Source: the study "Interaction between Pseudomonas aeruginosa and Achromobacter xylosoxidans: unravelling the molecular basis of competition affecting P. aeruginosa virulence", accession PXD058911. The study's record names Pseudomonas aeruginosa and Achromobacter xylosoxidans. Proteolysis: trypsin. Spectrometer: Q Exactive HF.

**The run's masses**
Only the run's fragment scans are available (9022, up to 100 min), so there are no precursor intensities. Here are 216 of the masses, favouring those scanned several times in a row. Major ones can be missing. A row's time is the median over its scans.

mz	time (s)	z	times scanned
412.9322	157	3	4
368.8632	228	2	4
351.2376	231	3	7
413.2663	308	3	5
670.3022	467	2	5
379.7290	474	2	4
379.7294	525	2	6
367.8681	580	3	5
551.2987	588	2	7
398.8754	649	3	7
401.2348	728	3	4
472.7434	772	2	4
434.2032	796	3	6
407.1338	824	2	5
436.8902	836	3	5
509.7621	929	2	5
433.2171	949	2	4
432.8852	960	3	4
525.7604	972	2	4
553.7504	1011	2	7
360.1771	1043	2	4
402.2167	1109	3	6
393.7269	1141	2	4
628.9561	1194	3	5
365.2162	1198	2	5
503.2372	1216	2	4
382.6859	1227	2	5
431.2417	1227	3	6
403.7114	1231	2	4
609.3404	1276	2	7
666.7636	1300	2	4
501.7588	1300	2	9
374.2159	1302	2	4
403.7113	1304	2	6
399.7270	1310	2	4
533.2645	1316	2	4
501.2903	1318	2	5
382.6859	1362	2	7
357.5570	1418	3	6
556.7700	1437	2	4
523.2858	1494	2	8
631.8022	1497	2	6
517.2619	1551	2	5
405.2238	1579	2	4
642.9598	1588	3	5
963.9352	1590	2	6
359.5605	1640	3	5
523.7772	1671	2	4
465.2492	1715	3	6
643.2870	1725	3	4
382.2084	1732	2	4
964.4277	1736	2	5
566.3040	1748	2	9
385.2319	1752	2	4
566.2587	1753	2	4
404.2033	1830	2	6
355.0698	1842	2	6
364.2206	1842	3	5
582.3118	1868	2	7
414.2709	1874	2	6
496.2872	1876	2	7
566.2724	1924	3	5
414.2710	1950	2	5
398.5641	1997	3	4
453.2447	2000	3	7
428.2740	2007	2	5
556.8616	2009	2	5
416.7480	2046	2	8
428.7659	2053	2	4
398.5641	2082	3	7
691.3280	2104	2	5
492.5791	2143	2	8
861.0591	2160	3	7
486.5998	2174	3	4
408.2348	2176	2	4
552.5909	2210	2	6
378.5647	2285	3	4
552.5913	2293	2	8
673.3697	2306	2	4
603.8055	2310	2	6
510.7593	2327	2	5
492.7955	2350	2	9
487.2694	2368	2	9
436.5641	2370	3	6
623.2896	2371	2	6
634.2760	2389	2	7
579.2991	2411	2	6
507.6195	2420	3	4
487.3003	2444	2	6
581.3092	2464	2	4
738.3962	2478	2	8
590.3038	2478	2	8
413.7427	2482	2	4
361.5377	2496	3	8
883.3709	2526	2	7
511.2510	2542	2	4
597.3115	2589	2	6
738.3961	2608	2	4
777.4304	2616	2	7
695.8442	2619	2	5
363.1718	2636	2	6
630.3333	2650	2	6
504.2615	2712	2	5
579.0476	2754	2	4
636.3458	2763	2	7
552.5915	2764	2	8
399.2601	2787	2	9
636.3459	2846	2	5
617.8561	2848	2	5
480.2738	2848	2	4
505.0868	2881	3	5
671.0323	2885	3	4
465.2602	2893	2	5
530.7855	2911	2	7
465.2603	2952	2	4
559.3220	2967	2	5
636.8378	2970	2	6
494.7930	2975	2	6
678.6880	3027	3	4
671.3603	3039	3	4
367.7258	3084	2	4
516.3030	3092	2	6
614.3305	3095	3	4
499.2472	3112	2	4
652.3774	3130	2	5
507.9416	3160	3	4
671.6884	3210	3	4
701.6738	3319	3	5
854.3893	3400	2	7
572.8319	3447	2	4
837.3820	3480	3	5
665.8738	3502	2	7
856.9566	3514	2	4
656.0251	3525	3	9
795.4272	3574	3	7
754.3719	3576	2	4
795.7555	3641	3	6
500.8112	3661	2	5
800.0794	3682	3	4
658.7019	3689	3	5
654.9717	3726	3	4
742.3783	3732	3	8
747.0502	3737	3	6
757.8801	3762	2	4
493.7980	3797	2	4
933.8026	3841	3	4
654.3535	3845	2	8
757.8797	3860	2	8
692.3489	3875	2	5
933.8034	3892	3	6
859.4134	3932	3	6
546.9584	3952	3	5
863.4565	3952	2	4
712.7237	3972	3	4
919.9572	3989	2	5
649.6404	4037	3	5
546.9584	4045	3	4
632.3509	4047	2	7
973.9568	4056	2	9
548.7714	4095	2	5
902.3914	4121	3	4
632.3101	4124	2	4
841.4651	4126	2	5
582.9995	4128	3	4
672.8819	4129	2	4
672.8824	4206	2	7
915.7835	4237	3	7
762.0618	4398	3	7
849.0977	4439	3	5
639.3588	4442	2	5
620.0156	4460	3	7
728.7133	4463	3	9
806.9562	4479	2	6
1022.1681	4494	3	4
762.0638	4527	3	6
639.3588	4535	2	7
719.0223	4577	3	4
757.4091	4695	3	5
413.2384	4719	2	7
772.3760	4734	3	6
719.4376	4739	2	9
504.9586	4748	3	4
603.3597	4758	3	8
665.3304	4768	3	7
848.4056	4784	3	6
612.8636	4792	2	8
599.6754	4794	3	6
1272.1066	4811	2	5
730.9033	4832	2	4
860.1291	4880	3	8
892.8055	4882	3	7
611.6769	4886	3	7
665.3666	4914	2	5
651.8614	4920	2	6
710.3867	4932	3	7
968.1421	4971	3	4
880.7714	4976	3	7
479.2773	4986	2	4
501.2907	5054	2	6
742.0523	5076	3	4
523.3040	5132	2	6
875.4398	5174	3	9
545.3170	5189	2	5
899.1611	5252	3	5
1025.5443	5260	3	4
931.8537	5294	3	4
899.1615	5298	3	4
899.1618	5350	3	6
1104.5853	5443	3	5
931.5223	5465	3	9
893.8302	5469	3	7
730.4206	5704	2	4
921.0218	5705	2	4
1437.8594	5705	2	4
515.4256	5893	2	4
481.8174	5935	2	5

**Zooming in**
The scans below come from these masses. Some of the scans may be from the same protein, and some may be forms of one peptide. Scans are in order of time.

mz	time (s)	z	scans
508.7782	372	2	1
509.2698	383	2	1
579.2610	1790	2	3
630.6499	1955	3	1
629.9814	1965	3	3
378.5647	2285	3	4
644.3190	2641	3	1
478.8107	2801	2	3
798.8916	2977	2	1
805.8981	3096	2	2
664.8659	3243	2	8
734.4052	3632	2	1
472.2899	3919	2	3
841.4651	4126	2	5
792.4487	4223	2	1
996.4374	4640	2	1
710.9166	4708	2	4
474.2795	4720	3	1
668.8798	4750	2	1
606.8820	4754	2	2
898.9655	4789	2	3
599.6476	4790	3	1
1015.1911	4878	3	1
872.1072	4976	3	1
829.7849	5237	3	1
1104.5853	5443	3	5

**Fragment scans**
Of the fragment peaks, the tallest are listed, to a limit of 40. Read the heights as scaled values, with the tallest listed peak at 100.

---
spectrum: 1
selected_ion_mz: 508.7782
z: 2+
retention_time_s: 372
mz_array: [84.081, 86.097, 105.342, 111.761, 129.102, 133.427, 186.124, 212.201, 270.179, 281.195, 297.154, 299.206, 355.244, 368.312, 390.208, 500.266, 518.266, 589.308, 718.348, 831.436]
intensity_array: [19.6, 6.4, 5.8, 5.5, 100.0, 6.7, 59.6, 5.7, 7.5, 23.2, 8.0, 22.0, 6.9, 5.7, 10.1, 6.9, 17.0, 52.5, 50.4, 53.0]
Assignments:
ion	m/z
y4+	390.21
y5+	518.27
y6+	589.31
y7+	718.35
y8+	831.44
b2+	186.12
b3+	299.21
b3-H2O+	281.20
prec-NH3++	500.27
immonium K-NH3	84.08
immonium L/I	86.10
Interpretation: GKLEAQSGAR 99%

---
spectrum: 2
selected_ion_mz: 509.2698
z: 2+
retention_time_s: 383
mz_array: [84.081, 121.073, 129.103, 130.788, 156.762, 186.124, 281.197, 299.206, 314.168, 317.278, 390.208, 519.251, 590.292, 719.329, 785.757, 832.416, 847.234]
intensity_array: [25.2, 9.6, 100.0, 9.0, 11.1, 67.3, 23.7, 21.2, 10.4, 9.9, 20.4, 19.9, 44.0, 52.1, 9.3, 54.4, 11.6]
Compared with scan 1, this peptide measures about 0.98 Da heavier. Shared peaks include scan 1's b2+, b3+ and y4+. Shifted by that mass: scan 1's y5+ to 519.25, y6+ to 590.29, y7+ to 719.33, y8+ to 832.42.
Assignments:
ion	m/z
y4+	390.21
y5+	519.25
y6+	590.29
y7+	719.33
y8+	832.42
b2+	186.12
b3+	299.21
b3-H2O+	281.20
int. LEA	314.17
immonium K-NH3	84.08
Interpretation: GKLEAQ[Deamidated]SGAR 99%

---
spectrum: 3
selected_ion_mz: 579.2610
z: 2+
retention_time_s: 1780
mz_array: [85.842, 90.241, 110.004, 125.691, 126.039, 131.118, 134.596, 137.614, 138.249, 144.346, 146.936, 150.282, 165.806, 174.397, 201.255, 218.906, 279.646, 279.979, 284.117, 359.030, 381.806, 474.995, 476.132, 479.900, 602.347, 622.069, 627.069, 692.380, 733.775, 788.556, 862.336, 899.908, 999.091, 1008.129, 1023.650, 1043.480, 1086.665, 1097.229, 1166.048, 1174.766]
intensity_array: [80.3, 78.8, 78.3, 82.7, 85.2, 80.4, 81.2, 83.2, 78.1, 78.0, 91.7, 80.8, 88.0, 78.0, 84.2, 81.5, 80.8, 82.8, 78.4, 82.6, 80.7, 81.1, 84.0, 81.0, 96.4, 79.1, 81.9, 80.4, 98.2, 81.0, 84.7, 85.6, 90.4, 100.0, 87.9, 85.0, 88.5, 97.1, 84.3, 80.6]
Assignments: no assignments
Interpretation: none found

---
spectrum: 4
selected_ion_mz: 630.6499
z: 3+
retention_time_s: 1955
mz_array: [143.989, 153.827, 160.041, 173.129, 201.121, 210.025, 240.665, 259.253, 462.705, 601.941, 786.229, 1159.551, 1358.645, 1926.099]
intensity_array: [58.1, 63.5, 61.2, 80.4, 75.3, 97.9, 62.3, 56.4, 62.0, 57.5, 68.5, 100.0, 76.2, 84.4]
Assignments:
ion	m/z
y14+	1358.65
b2+	201.12
a2+	173.13
Interpretation: VTDTITVTVDDGHGGTATK selected as M+2 60%

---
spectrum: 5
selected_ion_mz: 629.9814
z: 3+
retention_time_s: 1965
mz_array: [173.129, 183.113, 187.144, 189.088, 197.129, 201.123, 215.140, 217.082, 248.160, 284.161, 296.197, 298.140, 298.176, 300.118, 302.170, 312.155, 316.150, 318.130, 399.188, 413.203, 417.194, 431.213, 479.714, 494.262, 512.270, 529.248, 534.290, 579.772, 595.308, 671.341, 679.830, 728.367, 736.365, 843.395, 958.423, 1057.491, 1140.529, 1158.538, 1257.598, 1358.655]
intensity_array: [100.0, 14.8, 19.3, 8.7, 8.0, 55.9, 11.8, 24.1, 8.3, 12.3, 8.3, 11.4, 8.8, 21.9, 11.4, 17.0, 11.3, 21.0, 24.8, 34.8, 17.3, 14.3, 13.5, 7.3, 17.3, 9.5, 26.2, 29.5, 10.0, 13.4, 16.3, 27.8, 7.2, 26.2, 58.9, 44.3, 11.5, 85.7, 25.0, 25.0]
Assignments:
ion	m/z
y2+	248.16
y6+	534.29
y7+	671.34
y8+	728.37
y9+	843.40
y10+	958.42
y10++	479.71
y11+	1057.49
y11++	529.25
y12+	1158.54
y12++	579.77
y13+	1257.60
y14+	1358.66
y14++	679.83
y15++	736.37
b2+	201.12
b3+	316.15
b4+	417.19
y3-NH3+	302.17
y12-H2O+	1140.53
b2-H2O+	183.11
b3-H2O+	298.14
b4-H2O+	399.19
b5-H2O+	512.27
a2+	173.13
int. TI-CO	187.14
int. TD-CO	189.09
int. TI-H2O	197.13
int. TI	215.14
int. TD	217.08
int. TDT-H2O	300.12
int. TDT	318.13
int. TDTI	431.21
Interpretation: VTDTITVTVDDGHGGTATK 99%

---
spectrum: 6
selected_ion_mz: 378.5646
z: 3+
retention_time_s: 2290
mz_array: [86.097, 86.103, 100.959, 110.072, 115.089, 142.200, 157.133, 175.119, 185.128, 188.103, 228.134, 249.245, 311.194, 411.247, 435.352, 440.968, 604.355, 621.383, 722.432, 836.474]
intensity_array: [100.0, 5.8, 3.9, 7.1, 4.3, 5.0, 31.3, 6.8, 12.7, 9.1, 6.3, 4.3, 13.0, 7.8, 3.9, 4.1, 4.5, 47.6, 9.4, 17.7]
Assignments:
ion	m/z
y1+	175.12
y3+	411.25
y5+	621.38
y5++	311.19
y6+	722.43
y7+	836.47
b2+	185.13
y5-NH3+	604.36
a2+	157.13
int. IN	228.13
immonium L/I	86.10
immonium H	110.07
Interpretation: IAINTPLHVR 99%

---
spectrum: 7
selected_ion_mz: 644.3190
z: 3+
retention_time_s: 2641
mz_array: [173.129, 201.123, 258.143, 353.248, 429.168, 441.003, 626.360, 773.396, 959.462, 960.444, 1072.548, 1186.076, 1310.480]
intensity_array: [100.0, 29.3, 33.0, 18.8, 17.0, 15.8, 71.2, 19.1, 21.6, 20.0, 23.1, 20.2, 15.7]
Assignments:
ion	m/z
y5+	626.36
y6+	773.40
y8+	959.46
y9+	1072.55
b2+	201.12
b3+	258.14
a2+	173.13
Interpretation: SLGLTEEELDAM[Oxidation]PPEKR 90%

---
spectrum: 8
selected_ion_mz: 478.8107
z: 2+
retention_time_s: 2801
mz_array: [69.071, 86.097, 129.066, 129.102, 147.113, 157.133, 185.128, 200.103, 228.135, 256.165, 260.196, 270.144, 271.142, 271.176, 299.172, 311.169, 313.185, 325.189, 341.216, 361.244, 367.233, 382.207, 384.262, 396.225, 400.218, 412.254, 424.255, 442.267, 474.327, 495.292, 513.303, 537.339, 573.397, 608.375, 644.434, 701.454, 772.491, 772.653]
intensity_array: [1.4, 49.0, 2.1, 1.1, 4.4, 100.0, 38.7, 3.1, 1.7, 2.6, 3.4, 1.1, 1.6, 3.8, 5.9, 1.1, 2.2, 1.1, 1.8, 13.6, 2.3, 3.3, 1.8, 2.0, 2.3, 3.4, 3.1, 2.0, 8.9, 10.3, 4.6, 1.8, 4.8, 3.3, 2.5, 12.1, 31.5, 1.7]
Assignments: no assignments
Interpretation: no reliable match

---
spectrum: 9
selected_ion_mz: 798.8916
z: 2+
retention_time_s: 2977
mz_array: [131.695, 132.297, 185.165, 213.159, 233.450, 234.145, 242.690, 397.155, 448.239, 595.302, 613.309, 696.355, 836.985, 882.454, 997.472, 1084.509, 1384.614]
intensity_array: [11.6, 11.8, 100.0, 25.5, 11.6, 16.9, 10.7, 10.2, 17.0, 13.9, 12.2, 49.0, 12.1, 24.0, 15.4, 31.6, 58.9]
Assignments:
ion	m/z
y2+	234.15
y4+	448.24
y5+	595.30
y6+	696.36
y8+	882.45
y9+	997.47
y10+	1084.51
y14+	1384.61
b2+	213.16
a2+	185.17
Interpretation: VIGGGESDSVTFDVSK 99%

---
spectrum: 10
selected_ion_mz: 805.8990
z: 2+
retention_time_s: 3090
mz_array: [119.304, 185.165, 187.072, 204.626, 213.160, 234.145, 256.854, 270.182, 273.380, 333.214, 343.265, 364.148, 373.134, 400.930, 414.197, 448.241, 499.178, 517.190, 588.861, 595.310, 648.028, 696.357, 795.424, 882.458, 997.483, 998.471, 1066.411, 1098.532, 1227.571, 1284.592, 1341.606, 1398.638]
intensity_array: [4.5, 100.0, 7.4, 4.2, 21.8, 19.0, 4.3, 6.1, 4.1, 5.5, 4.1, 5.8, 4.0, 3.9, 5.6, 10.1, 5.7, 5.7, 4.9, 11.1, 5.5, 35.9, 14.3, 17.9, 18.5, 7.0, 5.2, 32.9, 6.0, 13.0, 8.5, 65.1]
Assignments:
ion	m/z
y2+	234.15
y3+	333.21
y4+	448.24
y5+	595.31
y6+	696.36
y7+	795.42
y8+	882.46
y9+	997.48
y10+	1098.53
y11+	1227.57
y12+	1284.59
y14+	1398.64
b2+	213.16
b3+	270.18
b11-H2O+	998.47
a2+	185.17
int. GE	187.07
int. TFD	364.15
Interpretation: VIGGGETDSVTFDVSK 99%

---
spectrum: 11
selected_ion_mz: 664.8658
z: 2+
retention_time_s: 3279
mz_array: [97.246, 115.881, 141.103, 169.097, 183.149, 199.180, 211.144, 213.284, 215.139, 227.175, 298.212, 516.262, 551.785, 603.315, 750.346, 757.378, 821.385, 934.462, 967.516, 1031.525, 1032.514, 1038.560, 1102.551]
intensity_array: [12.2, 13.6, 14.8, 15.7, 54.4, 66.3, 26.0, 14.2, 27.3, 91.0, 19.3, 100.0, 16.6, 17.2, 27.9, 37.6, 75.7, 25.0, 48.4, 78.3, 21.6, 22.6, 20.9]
Assignments:
ion	m/z
y5+	603.32
y6+	750.35
y7+	821.39
y8+	934.46
y9+	1031.53
y9++	516.26
y10+	1102.55
y10++	551.79
b2+	227.18
b3+	298.21
y9-CH4SO+	967.52
y10-CH4SO+	1038.56
a2+	199.18
int. AP-CO	141.10
int. AP	169.10
int. PI-CO	183.15
int. PI	211.14
Interpretation: LLAPIAM[Oxidation]EEGLR 99%

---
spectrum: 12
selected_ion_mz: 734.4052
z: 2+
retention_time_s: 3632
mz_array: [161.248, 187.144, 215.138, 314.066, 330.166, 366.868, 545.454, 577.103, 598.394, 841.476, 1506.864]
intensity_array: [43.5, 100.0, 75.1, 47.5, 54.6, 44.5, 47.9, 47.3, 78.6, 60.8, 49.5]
Assignments:
ion	m/z
y6+	598.39
y9+	841.48
b2+	215.14
b3+	330.17
a2+	187.14
Interpretation: TLDSPIAGDPVALAK 90%

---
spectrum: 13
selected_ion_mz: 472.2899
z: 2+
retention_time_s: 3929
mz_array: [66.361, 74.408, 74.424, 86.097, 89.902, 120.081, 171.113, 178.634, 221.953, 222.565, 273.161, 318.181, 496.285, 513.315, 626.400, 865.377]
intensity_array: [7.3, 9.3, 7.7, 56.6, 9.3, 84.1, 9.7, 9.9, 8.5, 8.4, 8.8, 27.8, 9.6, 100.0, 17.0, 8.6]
Assignments:
ion	m/z
y4+	513.32
y5+	626.40
b2+	171.11
b3+	318.18
y4-NH3+	496.29
immonium L/I	86.10
immonium F	120.08
Interpretation: LGFLPQIR 90%

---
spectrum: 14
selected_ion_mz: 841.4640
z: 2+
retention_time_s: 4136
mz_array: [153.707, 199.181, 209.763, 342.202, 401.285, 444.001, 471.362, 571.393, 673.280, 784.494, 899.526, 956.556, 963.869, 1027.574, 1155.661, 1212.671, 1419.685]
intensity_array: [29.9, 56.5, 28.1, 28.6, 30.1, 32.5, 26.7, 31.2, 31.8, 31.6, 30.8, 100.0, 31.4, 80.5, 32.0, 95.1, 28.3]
Assignments:
ion	m/z
y3+	401.29
y5+	571.39
y7+	784.49
y8+	899.53
y9+	956.56
y10+	1027.57
y11+	1155.66
y12+	1212.67
b3+	342.20
a2+	199.18
Interpretation: LLDQGQAGDNVGILLR 99%

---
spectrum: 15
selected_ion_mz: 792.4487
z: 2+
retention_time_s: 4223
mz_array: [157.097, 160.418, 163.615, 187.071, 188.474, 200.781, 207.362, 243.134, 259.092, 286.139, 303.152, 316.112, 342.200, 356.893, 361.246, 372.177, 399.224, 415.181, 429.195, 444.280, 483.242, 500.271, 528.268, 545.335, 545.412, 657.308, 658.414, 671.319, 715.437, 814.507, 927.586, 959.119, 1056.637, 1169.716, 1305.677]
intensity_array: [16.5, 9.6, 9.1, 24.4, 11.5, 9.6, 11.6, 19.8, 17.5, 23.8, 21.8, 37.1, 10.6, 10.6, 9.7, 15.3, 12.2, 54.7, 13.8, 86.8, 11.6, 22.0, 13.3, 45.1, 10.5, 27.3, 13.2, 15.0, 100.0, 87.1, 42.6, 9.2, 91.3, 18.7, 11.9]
Assignments:
ion	m/z
y4+	444.28
y5+	545.34
y6+	658.41
y7+	715.44
y8+	814.51
y9+	927.59
y10+	1056.64
y11+	1169.72
b2+	157.10
b3+	286.14
b4+	415.18
b5+	528.27
b6+	657.31
a5+	500.27
int. GE	187.07
int. EI	243.13
int. EE	259.09
int. GEE	316.11
int. EIV	342.20
int. EEI	372.18
int. EIVG	399.22
Interpretation: VGEEIEIVGITPTVK 99%

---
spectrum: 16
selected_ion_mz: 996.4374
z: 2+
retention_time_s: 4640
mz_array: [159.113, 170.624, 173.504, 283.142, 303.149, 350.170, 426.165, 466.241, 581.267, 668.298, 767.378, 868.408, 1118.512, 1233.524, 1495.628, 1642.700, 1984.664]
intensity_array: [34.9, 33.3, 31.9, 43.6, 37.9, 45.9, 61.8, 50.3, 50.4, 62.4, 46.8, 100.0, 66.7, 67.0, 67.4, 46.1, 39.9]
Assignments:
ion	m/z
y3+	466.24
y4+	581.27
y5+	668.30
y7+	868.41
y9+	1118.51
y10+	1233.52
y12+	1495.63
y13+	1642.70
b3+	350.17
a2+	159.11
int. YFD	426.17
Interpretation: SVYFDFDSYTVSDQYR 99%

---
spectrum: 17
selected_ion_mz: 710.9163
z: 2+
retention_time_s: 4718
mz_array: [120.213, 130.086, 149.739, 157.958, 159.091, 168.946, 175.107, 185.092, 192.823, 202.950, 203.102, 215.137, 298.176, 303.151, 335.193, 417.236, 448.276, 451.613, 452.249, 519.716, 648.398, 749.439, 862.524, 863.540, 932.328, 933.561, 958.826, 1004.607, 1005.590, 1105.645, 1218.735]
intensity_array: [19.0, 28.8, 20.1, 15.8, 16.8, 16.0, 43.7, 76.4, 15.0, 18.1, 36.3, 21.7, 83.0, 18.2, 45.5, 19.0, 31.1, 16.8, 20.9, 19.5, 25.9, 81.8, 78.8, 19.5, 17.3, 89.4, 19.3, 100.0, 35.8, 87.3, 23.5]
Assignments:
ion	m/z
y3+	335.19
y4+	448.28
y6+	648.40
y7+	749.44
y8+	862.52
y9+	933.56
y10+	1004.61
y11+	1105.65
y12+	1218.74
b2+	203.10
b4+	417.24
y1-NH3+	130.09
b2-H2O+	185.09
b3-H2O+	298.18
a2+	175.11
int. TL	215.14
Interpretation: TTLTAAITTVLSTK 99%

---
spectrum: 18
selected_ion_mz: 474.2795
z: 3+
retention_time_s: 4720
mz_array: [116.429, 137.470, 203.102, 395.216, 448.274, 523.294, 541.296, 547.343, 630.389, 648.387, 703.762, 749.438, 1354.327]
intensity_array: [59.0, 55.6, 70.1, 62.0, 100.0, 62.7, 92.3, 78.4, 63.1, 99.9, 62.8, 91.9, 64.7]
Same neutral mass as scan 17, in a different charge state and at about the same time. Recurring here: that scan's b2+, y4+, y6+ and y7+.
Assignments:
ion	m/z
y4+	448.27
y5+	547.34
y6+	648.39
y7+	749.44
b2+	203.10
b6-H2O+	541.30
Interpretation: TTLTAAITTVLSTK 90%

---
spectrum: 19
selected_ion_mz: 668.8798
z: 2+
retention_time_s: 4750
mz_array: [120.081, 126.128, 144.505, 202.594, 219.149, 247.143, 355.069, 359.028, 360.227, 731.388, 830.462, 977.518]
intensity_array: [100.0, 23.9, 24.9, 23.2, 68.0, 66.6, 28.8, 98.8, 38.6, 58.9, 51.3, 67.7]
Assignments:
ion	m/z
y7+	731.39
y8+	830.46
y9+	977.52
b2+	247.14
b3+	360.23
a2+	219.15
immonium F	120.08
Interpretation: FVLFVVGEGIEK 90%

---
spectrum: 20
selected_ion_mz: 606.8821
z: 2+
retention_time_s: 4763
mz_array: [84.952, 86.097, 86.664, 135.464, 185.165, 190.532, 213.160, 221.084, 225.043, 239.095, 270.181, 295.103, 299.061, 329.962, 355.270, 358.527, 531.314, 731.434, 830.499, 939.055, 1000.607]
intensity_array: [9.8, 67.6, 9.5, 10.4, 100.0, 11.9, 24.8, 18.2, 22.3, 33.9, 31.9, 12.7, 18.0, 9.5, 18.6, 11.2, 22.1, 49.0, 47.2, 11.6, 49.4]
Assignments:
ion	m/z
y5+	531.31
y7+	731.43
y8+	830.50
y10+	1000.61
b2+	213.16
b3+	270.18
a2+	185.17
immonium L/I	86.10
Interpretation: LVGLVSIGDLVK 90%

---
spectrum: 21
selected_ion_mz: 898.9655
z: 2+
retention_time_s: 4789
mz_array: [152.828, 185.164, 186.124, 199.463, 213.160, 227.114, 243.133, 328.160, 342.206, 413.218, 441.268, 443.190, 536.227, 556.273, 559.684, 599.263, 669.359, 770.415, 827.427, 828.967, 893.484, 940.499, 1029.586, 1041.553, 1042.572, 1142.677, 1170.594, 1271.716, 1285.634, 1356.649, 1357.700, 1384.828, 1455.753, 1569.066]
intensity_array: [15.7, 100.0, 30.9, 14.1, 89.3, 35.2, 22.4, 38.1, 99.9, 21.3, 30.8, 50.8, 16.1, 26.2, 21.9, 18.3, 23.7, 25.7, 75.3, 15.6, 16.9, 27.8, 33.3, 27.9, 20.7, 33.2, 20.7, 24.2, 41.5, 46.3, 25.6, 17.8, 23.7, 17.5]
Assignments:
ion	m/z
y2+	227.11
y3+	328.16
y4+	443.19
y5+	556.27
y6+	669.36
y7+	770.42
y8+	827.43
y9+	940.50
y10+	1041.55
y11+	1170.59
y12+	1285.63
y13+	1356.65
y14+	1455.75
b2+	213.16
b3+	342.21
b4+	441.27
a2+	185.16
int. IE	243.13
Interpretation: VIEVADETLGTLIDTHA 99%

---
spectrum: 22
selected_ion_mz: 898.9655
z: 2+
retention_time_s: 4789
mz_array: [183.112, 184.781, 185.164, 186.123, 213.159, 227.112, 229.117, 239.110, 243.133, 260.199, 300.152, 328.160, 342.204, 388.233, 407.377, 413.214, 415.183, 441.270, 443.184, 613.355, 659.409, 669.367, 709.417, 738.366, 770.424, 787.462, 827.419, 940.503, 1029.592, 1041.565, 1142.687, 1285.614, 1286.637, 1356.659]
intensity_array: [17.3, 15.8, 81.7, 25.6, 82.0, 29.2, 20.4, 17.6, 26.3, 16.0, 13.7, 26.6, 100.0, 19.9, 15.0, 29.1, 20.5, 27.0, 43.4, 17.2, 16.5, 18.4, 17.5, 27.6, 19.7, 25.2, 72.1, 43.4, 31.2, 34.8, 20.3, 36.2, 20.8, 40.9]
The same precursor as scan 21 and at about the same time. The peaks in common include that scan's y3+, y4+, y6+, y8+, y9+, y10+, y12+ and y13+.
Assignments:
ion	m/z
y2+	227.11
y3+	328.16
y4+	443.18
y6+	669.37
y8+	827.42
y9+	940.50
y10+	1041.57
y12+	1285.61
y13+	1356.66
b2+	213.16
b3+	342.20
b4+	441.27
b7-H2O+	738.37
a2+	185.16
int. EV	229.12
int. IE	243.13
int. EVA	300.15
int. EVAD	415.18
Interpretation: VIEVADETLGTLIDTHA 99%
Further peaks fit a co-eluting peptide: NVQALEIELQSQLALK, charge 2, m/z 899.01; its peaks: b4+ 413.21, y6+ 659.41, y7+ 787.46, y9+ 1029.59

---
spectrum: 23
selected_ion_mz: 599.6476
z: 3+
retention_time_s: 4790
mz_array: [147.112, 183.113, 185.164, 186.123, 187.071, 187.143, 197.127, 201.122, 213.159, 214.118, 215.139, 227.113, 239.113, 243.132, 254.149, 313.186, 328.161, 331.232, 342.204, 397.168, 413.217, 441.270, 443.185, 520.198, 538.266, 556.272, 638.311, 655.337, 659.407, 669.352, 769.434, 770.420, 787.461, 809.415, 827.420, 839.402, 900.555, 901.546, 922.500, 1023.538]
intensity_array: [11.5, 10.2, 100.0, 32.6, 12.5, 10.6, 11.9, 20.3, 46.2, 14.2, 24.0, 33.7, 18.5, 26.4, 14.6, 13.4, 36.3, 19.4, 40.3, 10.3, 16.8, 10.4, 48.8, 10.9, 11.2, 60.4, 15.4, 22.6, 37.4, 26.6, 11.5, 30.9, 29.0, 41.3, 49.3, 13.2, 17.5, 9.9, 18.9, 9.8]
Same neutral mass as scan 21, at another charge and at about the same time. Recurring here: that scan's b3+, b4+, y2+, y3+, y4+, y5+, y6+ and y8+.
Assignments:
ion	m/z
y2+	227.11
y3+	328.16
y4+	443.19
y5+	556.27
y6+	669.35
y8+	827.42
b2+	213.16
b3+	342.20
b4+	441.27
y5-H2O+	538.27
y8-H2O+	809.42
y9-H2O+	922.50
y10-H2O+	1023.54
b8-H2O+	839.40
a2+	185.16
int. AD	187.07
int. TL-CO	187.14
int. TL-H2O	197.13
int. TL	215.14
int. TH	239.11
int. IE	243.13
Interpretation: VIEVADETLGTLIDTHA 99%
Further peaks fit a co-eluting peptide: NVQALEIELQSQLALK, charge 3, m/z 599.67; its peaks: y1+ 147.11, b2+ 214.12, y3+ 331.23, b6+ 655.34, y6+ 659.41, y7+ 787.46

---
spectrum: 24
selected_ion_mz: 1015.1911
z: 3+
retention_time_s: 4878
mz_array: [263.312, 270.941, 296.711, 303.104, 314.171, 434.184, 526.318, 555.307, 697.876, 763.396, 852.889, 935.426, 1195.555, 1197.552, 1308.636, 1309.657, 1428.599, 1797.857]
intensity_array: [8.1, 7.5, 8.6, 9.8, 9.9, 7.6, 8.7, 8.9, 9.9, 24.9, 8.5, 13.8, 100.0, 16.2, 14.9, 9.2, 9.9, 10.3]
Assignments:
ion	m/z
y7+	763.40
y9+	935.43
y11+	1195.56
y12+	1308.64
b3+	314.17
b5+	526.32
Interpretation: LAELVATQNPADVAALSALPYGDGTIESTR 60%

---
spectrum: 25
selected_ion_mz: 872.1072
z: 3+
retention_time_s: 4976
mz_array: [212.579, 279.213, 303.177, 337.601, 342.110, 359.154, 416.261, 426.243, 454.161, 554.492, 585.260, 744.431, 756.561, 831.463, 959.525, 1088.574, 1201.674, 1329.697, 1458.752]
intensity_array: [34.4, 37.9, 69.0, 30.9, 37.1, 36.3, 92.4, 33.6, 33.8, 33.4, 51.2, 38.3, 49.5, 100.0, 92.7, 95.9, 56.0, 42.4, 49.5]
Assignments:
ion	m/z
y2+	303.18
y3+	416.26
y6+	744.43
y7+	831.46
y9+	1088.57
y10+	1201.67
y12+	1329.70
y13+	1458.75
b6+	585.26
b5-H2O+	454.16
int. TAEG	359.15
Interpretation: NANDGISIAQTAEGALQESTNILQR 85%

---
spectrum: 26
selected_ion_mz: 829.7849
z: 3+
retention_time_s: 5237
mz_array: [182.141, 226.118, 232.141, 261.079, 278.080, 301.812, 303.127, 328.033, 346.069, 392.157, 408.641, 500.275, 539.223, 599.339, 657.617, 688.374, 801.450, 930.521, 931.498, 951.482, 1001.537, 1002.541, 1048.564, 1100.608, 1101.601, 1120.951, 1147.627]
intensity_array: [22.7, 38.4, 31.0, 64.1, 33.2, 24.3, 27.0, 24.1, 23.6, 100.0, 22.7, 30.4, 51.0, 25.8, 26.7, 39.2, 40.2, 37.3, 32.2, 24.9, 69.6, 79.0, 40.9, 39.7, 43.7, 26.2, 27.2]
Assignments: no assignments
Interpretation: unknown

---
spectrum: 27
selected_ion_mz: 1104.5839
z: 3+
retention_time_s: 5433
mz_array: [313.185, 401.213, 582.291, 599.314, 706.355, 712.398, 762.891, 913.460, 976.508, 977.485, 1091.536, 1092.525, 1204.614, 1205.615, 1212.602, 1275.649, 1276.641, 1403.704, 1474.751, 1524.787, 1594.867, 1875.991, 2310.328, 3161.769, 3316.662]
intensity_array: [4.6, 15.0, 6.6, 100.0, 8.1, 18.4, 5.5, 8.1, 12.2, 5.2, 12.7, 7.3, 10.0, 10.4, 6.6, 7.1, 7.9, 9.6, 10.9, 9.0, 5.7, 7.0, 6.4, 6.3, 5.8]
Assignments:
ion	m/z
y3+	401.21
y6+	712.40
y8+	976.51
y9+	1091.54
y10+	1204.61
y11+	1275.65
y12+	1403.70
y13+	1474.75
b9+	913.46
b12+	1212.60
b14++	706.36
b15+	1524.79
b15++	762.89
y5-NH3+	582.29
int. QAI	313.19
y10+ iso1	1205.62
Interpretation: LALEGDKGELGEQAILSLAQALDTYIPTPER 90%

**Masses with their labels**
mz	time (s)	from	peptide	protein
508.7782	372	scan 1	GKLEAQSGAR	Pyrroloquinoline quinone biosynthesis protein PqqE (Q9I613)
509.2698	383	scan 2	GKLEAQ[Deamidated]SGAR	Pyrroloquinoline quinone biosynthesis protein PqqE (Q9I613)
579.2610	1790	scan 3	unassigned	-
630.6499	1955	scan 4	VTDTITVTVDDGHGGTATK selected as M+2 (uncertain)	VCBS domain-containing protein (A0A9X3L5G9), if the peptide is right
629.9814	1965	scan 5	VTDTITVTVDDGHGGTATK	VCBS domain-containing protein (A0A9X3L5G9)
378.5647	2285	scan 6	IAINTPLHVR	ugpB
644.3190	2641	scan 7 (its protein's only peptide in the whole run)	SLGLTEEELDAM[Oxidation]PPEKR	Uncharacterized protein (Q9I2D7) (rests on one peptide)
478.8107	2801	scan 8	unassigned	-
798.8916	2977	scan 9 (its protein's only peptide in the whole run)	VIGGGESDSVTFDVSK	Azurin-2 (P56275) (rests on one peptide)
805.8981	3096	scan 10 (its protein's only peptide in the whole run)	VIGGGETDSVTFDVSK	Azurin-1 (P56547) (rests on one peptide)
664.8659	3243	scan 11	LLAPIAM[Oxidation]EEGLR	tuf
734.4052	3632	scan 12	TLDSPIAGDPVALAK	flgL
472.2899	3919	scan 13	LGFLPQIR	ugpB
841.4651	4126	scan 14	LLDQGQAGDNVGILLR	tuf
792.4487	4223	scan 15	VGEEIEIVGITPTVK	tuf
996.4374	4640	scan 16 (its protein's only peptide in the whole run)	SVYFDFDSYTVSDQYR	pal (rests on one peptide)
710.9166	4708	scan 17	TTLTAAITTVLSTK	tuf
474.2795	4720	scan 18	TTLTAAITTVLSTK	tuf
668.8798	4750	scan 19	FVLFVVGEGIEK	tsf
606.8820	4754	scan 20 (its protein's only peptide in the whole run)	LVGLVSIGDLVK	CBS domain-containing protein (A0A0D6IEX3) (rests on one peptide)
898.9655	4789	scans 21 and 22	VIEVADETLGTLIDTHA	Pyrroloquinoline quinone biosynthesis protein PqqE (Q9I613)
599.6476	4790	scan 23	VIEVADETLGTLIDTHA	Pyrroloquinoline quinone biosynthesis protein PqqE (Q9I613)
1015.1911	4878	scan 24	LAELVATQNPADVAALSALPYGDGTIESTR (uncertain)	tsf, if the peptide is right
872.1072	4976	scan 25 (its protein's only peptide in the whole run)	NANDGISIAQTAEGALQESTNILQR	Flagellin (P72127) (rests on one peptide)
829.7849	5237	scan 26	unassigned	-
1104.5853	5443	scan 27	LALEGDKGELGEQAILSLAQALDTYIPTPER	tuf

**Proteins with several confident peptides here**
- Scans 1, 2, 21, 22 and 23: 2 peptides of Pyrroloquinoline quinone biosynthesis protein PqqE (PA0505, Q9I613, Pseudomonas aeruginosa). These scans cover residues 50-76 of its 76 residues.
- Scans 6 and 13: 2 peptides of sn-glycerol-3-phosphate-binding periplasmic protein UgpB (ugpB, A0A0D6HJX2, Alcaligenes xylosoxydans). These scans cover residues 224-233 and 390-397 of its 437 residues.
- Scans 11, 14, 15, 17, 18 and 27: 5 peptides of Elongation factor Tu (tuf, A0A109XX44, Alcaligenes xylosoxydans). These scans cover residues 26-39, 177-207, 241-255, 267-282 and 365-376 of its 396 residues.